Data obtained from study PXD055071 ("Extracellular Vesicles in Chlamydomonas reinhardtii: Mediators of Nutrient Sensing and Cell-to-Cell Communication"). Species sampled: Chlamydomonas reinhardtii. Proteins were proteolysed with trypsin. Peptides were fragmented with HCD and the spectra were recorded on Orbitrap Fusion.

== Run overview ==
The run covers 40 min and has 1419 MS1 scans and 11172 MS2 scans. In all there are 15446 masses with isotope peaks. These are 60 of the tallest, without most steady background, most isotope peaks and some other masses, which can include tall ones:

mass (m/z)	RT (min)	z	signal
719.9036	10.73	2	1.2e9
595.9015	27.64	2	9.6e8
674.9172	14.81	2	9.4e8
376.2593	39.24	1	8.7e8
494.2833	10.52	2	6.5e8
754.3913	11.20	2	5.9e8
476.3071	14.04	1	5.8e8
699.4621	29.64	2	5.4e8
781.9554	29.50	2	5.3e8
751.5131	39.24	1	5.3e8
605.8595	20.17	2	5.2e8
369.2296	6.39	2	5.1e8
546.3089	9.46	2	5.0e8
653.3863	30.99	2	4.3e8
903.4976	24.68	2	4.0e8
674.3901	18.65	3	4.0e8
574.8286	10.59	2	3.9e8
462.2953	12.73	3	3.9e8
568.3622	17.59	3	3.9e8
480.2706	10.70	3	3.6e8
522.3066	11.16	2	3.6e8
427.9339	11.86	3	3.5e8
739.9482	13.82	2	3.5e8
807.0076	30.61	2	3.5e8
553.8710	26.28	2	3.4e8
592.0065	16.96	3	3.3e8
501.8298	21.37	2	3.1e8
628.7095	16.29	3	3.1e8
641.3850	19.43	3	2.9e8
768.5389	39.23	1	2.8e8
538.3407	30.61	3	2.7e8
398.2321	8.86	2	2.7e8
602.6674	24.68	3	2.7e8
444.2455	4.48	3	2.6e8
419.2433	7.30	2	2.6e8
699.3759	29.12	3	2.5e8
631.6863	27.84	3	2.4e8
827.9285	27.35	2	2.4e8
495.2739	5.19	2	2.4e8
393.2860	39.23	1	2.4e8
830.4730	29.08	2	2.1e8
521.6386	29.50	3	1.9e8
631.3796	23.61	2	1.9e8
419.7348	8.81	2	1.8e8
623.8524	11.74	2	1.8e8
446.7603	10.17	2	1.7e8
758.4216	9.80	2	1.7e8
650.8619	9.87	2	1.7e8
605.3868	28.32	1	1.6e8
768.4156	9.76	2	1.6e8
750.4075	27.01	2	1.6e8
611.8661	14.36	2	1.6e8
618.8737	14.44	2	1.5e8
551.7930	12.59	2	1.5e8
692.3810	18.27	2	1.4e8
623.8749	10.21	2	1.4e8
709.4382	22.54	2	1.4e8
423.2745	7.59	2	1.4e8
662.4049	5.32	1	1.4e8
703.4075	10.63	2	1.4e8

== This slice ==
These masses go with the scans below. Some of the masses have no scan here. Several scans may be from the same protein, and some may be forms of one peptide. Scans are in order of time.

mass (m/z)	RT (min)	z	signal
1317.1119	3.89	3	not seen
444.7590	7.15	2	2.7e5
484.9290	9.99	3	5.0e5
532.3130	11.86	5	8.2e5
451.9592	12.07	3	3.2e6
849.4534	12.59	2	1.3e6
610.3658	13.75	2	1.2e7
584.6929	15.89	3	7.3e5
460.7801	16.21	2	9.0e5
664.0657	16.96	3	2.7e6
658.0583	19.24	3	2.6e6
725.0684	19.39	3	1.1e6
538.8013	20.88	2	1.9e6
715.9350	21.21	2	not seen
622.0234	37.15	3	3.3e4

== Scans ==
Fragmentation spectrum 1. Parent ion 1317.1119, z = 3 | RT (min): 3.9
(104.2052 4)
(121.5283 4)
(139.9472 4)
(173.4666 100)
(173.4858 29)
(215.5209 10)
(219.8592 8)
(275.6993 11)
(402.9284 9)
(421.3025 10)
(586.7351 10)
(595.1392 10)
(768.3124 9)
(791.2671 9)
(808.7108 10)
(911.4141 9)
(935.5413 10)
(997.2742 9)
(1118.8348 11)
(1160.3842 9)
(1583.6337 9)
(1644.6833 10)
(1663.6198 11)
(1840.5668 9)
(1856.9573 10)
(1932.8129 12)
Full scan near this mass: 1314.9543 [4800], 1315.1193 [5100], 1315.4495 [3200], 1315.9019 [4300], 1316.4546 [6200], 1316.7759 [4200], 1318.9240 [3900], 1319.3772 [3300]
Proposed peptides: no reliable match

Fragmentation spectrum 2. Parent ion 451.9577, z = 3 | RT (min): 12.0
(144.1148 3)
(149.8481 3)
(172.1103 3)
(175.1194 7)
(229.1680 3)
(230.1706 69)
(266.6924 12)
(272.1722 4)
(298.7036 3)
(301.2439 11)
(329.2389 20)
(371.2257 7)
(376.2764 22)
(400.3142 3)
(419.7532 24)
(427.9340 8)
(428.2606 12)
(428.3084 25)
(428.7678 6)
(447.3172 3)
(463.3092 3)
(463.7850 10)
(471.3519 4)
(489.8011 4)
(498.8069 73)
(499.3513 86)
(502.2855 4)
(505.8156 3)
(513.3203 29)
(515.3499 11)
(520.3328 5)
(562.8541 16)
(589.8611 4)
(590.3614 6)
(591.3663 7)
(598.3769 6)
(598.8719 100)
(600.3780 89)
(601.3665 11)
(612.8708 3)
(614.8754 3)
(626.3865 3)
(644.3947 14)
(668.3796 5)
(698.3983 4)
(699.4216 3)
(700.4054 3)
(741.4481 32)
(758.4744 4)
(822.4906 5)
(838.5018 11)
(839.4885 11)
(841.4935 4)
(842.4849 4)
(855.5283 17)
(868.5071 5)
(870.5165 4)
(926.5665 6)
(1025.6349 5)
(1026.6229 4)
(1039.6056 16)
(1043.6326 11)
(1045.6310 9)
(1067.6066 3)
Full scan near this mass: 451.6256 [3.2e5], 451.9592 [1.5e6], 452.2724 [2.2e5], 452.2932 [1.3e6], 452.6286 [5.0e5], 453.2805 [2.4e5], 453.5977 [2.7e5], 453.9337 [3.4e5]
Proposed peptides:
1. [TMT6plex]-VVAPPERK[TMT6plex]	0.99
Fragment assignments: intact tag 230.1706, y2++ 266.6924, a1 301.2439, b1 329.2389, y4-NH3++ 371.2257, y1 376.2764, a2 400.3142, y5-NH3++ 419.7532, b2 428.3084, y6++ 463.7850, a3 471.3519, b7++ 489.8011, y7++ 513.3203, y2-NH3 515.3499, y3-NH3 644.3947, y4-NH3 741.4481, y4 758.4744, b6 822.4906, y5-NH3 838.5018, y5 855.5283, y6 926.5665, y7 1025.6349

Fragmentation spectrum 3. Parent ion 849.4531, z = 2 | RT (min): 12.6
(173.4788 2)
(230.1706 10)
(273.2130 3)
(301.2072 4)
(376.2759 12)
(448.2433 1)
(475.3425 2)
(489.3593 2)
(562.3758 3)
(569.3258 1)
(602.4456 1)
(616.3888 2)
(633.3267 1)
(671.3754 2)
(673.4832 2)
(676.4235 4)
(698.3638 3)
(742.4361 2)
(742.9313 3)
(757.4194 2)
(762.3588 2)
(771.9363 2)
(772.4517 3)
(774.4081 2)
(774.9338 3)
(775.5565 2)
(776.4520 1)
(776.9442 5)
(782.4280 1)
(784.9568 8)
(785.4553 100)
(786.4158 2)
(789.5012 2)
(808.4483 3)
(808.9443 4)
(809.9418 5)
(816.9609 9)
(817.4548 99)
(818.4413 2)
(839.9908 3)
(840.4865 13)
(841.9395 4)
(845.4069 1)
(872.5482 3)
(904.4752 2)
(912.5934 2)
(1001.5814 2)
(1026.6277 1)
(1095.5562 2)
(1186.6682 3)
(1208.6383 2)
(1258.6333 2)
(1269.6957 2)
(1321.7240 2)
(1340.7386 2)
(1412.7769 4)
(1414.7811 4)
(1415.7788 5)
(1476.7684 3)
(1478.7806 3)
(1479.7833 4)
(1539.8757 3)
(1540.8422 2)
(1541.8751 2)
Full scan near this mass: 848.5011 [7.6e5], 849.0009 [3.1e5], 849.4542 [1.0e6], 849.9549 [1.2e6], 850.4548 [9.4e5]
Proposed peptides:
1. [TMT6plex]-AM[Oxidation]GQEM[Oxidation]INSVK[TMT6plex]	0.90
Fragment assignments: intact tag 230.1706, a1 273.2130, b1 301.2072, y1 376.2759, b2 448.2433, y2 475.3425, y3 562.3758, b4-CH4SO 569.3258, b4 633.3267, y4 676.4235, b5-CH4SO 698.3638, b5 762.3588, y5 789.5012, parent-CH4SO++ 817.4548, b6-CH4SO 845.4069, y7-CH4SO 1001.5814, y9-CH4SO 1186.6682, b10-CH4SO 1258.6333

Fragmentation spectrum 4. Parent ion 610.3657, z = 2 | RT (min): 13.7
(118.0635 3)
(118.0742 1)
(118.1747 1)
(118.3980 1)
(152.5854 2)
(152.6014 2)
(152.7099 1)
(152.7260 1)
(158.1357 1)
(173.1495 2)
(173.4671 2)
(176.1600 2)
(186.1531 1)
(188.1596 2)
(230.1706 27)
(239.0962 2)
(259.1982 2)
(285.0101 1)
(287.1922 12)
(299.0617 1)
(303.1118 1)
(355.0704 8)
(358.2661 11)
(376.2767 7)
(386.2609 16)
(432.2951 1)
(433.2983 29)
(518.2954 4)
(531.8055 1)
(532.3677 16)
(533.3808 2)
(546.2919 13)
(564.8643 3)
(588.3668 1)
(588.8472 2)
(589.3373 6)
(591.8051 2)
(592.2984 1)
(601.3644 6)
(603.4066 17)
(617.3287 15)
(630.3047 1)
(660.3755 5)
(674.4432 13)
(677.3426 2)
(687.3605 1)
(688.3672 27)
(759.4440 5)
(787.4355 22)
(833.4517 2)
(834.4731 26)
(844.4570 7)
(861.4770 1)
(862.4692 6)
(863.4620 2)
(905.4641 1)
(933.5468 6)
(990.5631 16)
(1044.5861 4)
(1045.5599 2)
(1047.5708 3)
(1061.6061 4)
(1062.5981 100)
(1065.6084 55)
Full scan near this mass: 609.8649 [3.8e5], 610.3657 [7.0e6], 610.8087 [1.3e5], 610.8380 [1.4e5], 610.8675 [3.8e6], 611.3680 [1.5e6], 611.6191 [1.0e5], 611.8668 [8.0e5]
Proposed peptides:
1. [TMT6plex]-GVC[Carbamidomethyl]AAVGK[TMT6plex]	0.99
Fragment assignments: intact tag 230.1706, a1 259.1982, b1 287.1922, internal C[Carbamidomethyl]AA 303.1118, a2 358.2661, y1 376.2767, b2 386.2609, y2 433.2983, a3 518.2954, y3 532.3677, b3 546.2919, a4 589.3373, parent-H2O++ 601.3644, y4 603.4066, b4 617.3287, a5 660.3755, y5 674.4432, b5 688.3672, a6 759.4440, b6 787.4355, y6 834.4731, b7 844.4570, y7 933.5468

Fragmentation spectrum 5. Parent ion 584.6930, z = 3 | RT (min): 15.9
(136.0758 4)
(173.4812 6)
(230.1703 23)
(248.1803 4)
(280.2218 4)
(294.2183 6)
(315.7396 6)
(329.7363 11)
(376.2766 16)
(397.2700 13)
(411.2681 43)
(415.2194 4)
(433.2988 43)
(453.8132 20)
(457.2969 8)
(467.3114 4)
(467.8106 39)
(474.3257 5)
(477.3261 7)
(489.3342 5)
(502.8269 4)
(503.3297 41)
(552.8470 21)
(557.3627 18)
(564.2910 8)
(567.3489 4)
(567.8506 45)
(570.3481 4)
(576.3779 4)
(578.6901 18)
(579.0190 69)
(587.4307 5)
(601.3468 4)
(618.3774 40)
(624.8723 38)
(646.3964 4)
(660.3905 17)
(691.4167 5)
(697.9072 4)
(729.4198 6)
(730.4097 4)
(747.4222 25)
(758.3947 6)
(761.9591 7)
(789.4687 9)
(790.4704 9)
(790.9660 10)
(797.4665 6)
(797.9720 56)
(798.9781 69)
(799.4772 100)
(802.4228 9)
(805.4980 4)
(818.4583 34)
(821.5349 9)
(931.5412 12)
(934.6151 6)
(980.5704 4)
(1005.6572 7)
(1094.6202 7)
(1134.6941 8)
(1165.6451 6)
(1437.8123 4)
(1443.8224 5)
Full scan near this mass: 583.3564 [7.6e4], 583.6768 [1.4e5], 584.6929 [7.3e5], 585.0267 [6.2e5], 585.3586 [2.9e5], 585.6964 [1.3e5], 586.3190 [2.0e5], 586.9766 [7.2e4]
Proposed peptides:
1. [TMT6plex]-K[TMT6plex]AYLAENAGK[TMT6plex]	0.99
Fragment assignments: imm(Y) 136.0758, intact tag 230.1703, b1++ 294.2183, b2++ 329.7363, y1 376.2766, b3++ 411.2681, y2 433.2988, b4++ 467.8106, b5++ 503.3297, b6++ 567.8506, parent-H2O+++ 578.6901, parent-NH3+++ 579.0190, b1 587.4307, y4-NH3 601.3468, y4 618.3774, b7++ 624.8723, b8++ 660.3905, y5 747.4222, y6 818.4583, b3 821.5349, y7 931.5412, b4 934.6151, b5 1005.6572, b6 1134.6941, y9 1165.6451

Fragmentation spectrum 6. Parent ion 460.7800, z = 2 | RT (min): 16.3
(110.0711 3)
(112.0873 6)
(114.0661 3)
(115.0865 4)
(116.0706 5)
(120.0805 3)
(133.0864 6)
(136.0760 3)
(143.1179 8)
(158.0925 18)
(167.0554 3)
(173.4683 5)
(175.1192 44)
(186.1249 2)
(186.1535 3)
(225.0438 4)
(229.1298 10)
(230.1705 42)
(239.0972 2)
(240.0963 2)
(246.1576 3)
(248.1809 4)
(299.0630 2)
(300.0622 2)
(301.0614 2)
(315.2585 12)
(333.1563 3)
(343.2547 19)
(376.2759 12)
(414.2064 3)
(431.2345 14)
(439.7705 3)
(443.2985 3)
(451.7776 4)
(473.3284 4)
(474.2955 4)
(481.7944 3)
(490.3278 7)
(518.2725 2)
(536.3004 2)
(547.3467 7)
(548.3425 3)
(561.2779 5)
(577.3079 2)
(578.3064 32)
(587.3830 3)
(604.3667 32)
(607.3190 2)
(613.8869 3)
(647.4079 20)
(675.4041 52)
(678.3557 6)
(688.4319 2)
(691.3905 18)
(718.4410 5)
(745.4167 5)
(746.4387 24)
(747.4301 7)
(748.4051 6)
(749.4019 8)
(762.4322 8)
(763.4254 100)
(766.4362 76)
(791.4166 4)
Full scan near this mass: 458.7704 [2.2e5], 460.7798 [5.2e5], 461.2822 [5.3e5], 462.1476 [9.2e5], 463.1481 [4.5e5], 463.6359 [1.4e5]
Proposed peptides:
1. [TMT6plex]-LFGGAAR	0.99
Fragment assignments: imm(R-NH3) 112.0873, imm(F) 120.0805, y1-NH3 158.0925, y1 175.1192, y2-NH3 229.1298, intact tag 230.1705, y2 246.1576, a1 315.2585, internal FGGA 333.1563, b1 343.2547, y5-NH3 414.2064, y5 431.2345, parent-H2O++ 451.7776, b2 490.3278, b3 547.3467, y6-NH3 561.2779, y6 578.3064, b4 604.3667, a5 647.4079, b5 675.4041, b6 746.4387

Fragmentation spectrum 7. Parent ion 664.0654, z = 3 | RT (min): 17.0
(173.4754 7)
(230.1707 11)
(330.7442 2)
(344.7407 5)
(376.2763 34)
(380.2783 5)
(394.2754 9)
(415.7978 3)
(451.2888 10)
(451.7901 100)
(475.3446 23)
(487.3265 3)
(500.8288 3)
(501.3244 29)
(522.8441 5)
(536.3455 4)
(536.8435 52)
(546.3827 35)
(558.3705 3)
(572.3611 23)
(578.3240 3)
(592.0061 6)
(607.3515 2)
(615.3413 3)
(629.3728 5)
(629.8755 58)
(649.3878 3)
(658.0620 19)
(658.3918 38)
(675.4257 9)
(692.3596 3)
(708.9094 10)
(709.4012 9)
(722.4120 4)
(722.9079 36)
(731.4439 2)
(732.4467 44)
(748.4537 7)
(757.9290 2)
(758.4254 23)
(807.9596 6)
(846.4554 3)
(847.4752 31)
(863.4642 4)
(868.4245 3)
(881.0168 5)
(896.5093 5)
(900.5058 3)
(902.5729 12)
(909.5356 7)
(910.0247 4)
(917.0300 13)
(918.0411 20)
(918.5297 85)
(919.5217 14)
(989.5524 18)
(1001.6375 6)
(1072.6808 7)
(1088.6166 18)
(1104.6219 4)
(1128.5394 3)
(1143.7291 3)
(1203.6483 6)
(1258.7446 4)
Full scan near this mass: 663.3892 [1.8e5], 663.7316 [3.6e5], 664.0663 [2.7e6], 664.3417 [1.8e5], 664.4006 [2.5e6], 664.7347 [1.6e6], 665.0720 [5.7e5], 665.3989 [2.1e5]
Proposed peptides:
1. [TMT6plex]-K[TMT6plex]TVDVAADGEAVK[TMT6plex]	0.99
Fragment assignments: intact tag 230.1707, b2++ 344.7407, y1 376.2763, b3++ 394.2754, b4++ 451.7901, y2 475.3446, b5++ 501.3244, b6++ 536.8435, y3 546.3827, b7++ 572.3611, b8++ 629.8755, parent-H2O+++ 658.0620, b9++ 658.3918, y4 675.4257, b10++ 722.9079, y5 732.4467, b11++ 758.4254, b12++ 807.9596, y6 847.4752, y7-H2O 900.5058, b4 902.5729, y8 989.5524, b5 1001.6375, b6 1072.6808, y9 1088.6166, y10 1203.6483, b8 1258.7446

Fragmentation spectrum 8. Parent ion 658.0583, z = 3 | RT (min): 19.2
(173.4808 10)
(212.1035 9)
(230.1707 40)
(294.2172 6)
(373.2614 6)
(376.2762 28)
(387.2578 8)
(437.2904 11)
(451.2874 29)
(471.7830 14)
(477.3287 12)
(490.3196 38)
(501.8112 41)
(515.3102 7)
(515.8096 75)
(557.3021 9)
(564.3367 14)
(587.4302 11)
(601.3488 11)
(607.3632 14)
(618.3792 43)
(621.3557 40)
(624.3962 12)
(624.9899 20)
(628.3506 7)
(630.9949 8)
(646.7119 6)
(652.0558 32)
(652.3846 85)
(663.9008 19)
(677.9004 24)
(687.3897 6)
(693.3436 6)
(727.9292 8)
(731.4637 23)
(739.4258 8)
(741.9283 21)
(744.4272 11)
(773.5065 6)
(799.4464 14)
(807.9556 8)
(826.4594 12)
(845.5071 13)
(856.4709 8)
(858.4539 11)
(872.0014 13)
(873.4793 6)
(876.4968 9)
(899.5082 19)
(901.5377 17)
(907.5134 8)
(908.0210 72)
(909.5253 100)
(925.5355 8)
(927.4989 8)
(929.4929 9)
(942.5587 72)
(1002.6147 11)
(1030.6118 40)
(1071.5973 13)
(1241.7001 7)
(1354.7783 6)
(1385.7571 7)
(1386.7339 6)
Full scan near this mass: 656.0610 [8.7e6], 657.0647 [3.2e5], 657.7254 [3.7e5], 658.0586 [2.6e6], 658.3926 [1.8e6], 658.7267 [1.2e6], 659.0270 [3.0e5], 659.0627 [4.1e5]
Proposed peptides:
1. [TMT6plex]-K[TMT6plex]WQEPNLQNK[TMT6plex]	0.99
Fragment assignments: internal PN 212.1035, intact tag 230.1707, b1++ 294.2172, y1 376.2762, b2++ 387.2578, b3++ 451.2874, y6++ 471.7830, y2 490.3196, b4++ 515.8096, b5++ 564.3367, b1 587.4302, y3-NH3 601.3488, y3 618.3792, b6++ 621.3557, parent-H2O+++ 652.0558, parent-NH3+++ 652.3846, b7++ 677.9004, y4 731.4637, b8++ 741.9283, b2 773.5065, y5 845.5071, y6-NH3 925.5355, y6 942.5587, a4 1002.6147, b4 1030.6118, y7 1071.5973, b6 1241.7001, b7 1354.7783

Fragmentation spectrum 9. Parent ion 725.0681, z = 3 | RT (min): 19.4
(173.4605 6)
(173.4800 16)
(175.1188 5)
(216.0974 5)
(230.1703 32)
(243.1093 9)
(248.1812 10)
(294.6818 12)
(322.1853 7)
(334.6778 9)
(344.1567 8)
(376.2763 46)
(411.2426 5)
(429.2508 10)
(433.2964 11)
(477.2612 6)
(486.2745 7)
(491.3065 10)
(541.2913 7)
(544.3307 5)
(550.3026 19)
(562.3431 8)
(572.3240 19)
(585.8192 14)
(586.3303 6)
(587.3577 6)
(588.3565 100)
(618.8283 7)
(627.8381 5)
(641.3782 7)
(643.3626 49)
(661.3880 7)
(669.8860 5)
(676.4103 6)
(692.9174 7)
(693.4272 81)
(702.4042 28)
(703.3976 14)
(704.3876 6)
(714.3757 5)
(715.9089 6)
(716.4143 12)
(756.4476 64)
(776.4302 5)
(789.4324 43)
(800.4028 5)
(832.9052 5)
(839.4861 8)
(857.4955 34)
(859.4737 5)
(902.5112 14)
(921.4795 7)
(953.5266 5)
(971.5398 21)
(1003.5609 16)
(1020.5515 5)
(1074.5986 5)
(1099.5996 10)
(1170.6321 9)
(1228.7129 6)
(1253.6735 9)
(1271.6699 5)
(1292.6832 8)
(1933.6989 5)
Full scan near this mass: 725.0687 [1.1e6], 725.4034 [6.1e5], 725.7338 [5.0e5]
Proposed peptides:
1. [TMT6plex]-DQVALTNQATLSNPDK[TMT6plex]	0.99
Fragment assignments: internal TN 216.0974, intact tag 230.1703, internal NQ 243.1093, y3++ 294.6818, internal TNQ 344.1567, y1 376.2763, y2 491.3065, a3 544.3307, b3 572.3240, y3 588.3565, b4 643.3626, y4 702.4042, b5 756.4476, y5 789.4324, b6-H2O 839.4861, b6 857.4955, y6 902.5112, b7-H2O 953.5266, b7 971.5398, y7 1003.5609, y8 1074.5986, b8 1099.5996, b9 1170.6321, b10-H2O 1253.6735, b10 1271.6699

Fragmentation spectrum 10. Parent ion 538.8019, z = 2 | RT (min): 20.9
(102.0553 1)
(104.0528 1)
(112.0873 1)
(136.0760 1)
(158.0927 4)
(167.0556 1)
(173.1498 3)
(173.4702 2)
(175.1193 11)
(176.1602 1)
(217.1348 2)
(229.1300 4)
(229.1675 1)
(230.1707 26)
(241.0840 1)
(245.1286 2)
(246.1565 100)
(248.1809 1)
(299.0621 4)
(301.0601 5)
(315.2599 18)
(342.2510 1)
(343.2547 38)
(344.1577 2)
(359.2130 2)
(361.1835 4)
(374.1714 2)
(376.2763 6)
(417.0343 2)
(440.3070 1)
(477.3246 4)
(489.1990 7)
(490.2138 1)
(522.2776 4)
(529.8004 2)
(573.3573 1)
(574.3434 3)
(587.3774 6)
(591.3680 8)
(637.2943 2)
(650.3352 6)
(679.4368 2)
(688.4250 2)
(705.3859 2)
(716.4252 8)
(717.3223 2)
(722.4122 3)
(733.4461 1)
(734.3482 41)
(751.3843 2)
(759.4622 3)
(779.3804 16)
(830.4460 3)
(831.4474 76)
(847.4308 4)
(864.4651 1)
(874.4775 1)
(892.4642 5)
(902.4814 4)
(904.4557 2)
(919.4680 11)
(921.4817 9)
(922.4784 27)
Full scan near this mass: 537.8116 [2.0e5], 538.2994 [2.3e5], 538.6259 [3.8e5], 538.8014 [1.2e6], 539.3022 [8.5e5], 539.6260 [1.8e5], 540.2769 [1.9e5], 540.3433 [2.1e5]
Proposed peptides:
1. [TMT6plex]-LPFEDAR	0.99
Fragment assignments: imm(E) 102.0553, imm(R-NH3) 112.0873, y1-NH3 158.0927, y1 175.1193, internal PF-CO 217.1348, y2-NH3 229.1300, intact tag 230.1707, internal PF 245.1286, y2 246.1565, a1 315.2599, b1 343.2547, y3-NH3 344.1577, y3 361.1835, internal PFE 374.1714, b2 440.3070, internal PFED 489.1990, parent-H2O++ 529.8004, b3 587.3774, y5 637.2943, a4 688.4250, b4 716.4252, y6-NH3 717.3223, y6 734.3482, b5 831.4474, b6 902.4814

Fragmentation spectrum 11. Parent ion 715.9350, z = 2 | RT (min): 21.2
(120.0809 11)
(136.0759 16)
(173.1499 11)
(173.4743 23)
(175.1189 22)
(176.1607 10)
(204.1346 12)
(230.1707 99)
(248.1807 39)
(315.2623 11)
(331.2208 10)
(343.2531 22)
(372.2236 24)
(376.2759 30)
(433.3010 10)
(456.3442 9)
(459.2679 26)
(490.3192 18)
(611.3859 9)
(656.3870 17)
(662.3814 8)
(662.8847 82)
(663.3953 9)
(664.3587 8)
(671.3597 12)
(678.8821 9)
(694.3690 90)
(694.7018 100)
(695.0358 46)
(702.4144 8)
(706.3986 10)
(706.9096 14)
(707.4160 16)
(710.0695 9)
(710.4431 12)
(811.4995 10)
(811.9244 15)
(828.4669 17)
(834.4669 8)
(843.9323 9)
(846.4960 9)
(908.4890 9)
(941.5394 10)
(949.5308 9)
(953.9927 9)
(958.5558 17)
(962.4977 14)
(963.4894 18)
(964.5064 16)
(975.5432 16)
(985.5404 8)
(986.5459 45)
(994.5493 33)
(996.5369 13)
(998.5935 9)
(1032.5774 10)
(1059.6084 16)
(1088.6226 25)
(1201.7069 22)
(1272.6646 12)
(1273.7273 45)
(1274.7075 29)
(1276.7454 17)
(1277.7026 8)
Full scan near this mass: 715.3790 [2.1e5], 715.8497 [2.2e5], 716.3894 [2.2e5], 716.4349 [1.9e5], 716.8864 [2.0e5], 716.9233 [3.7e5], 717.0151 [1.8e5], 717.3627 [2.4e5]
Proposed peptides:
1. [TMT6plex]-LLELQDNK[TMT6plex]	0.90
Fragment assignments: intact tag 230.1707, a1 315.2623, b1 343.2531, y1 376.2759, b2 456.3442, y2 490.3192, parent-NH3++ 707.4160, y5-H2O 828.4669, y5 846.4960, b6 941.5394, y6 975.5432, y7 1088.6226

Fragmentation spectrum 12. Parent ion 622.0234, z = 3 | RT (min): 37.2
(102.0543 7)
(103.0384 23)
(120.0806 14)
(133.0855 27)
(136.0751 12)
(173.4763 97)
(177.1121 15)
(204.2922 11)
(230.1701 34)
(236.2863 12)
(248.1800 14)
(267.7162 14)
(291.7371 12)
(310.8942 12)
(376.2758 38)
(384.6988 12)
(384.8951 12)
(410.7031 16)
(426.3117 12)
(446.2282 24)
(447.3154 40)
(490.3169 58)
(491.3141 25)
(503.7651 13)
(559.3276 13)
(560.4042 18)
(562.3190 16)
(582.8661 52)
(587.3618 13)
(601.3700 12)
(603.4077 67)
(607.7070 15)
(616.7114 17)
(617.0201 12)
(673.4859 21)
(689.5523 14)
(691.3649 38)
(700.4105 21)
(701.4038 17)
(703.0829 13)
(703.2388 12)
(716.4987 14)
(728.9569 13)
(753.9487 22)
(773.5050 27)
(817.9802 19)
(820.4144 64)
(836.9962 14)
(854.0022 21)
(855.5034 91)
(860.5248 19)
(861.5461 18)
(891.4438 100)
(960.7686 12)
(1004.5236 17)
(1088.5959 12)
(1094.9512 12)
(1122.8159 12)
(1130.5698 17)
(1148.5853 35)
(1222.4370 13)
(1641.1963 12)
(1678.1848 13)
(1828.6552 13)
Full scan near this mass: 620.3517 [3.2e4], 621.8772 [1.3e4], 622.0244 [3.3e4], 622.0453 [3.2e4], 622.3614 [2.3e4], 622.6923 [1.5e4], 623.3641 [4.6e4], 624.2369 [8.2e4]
Proposed peptides:
1. [TMT6plex]-NAFEEALSGILNK[TMT6plex]	0.99
Fragment assignments: imm(E) 102.0543, imm(F) 120.0806, intact tag 230.1701, y1 376.2758, y2 490.3169, b3 562.3190, y9++ 587.3618, y3 603.4077, b4 691.3649, y4 716.4987, y5 773.5050, b5 820.4144, y6 860.5248, b6 891.4438, b7 1004.5236, b9-H2O 1130.5698, b9 1148.5853

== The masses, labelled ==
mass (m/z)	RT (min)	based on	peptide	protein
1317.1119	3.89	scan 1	no label	-
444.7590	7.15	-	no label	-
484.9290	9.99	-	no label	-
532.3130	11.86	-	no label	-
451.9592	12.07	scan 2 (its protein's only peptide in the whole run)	[TMT6plex]-VVAPPERK[TMT6plex]	Actin (P53498) (rests on one peptide)
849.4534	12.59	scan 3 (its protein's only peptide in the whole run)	[TMT6plex]-AM[Oxidation]GQEM[Oxidation]INSVK[TMT6plex]	Eukaryotic translation initiation factor 5A (A8I297) (rests on one peptide)
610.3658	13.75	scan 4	[TMT6plex]-GVC[Carbamidomethyl]AAVGK[TMT6plex]	Ribosomal eL28/Mak16 domain-containing protein (A0A2K3D7C4)
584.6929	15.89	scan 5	[TMT6plex]-K[TMT6plex]AYLAENAGK[TMT6plex]	Large ribosomal subunit protein bL28c (A8HWS8)
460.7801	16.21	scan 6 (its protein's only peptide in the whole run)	[TMT6plex]-LFGGAAR	NADH:ubiquinone oxidoreductase B14 subunit (Q6UKY9) (rests on one peptide)
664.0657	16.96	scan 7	[TMT6plex]-K[TMT6plex]TVDVAADGEAVK[TMT6plex]	Ribosomal eL28/Mak16 domain-containing protein (A0A2K3D7C4)
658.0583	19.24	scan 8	[TMT6plex]-K[TMT6plex]WQEPNLQNK[TMT6plex]	Large ribosomal subunit protein bL28c (A8HWS8)
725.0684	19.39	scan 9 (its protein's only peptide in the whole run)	[TMT6plex]-DQVALTNQATLSNPDK[TMT6plex]	PETs (rests on one peptide)
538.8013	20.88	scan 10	[TMT6plex]-LPFEDAR	Large ribosomal subunit protein bL28c (A8HWS8)
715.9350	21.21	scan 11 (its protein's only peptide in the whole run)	[TMT6plex]-LLELQDNK[TMT6plex]	ubiquitinyl hydrolase 1 (A0A2K3DKA3) (rests on one peptide)
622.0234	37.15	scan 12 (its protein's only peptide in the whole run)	[TMT6plex]-NAFEEALSGILNK[TMT6plex]	SRP54-type proteins GTP-binding domain-containing protein (A8IS72) (rests on one peptide)

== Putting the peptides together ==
- Scans 4 and 7: 2 peptides of Ribosomal eL28/Mak16 domain-containing protein (CHLRE_11g467578v5, A0A2K3D7C4). These scans cover residues 48-60 and 87-94 of its 126 residues.
- Scans 5, 8 and 10: 3 peptides of Large ribosomal subunit protein bL28c (CHLRE_06g265800v5, A8HWS8). These scans cover residues 59-68, 110-116 and 120-129 of its 195 residues.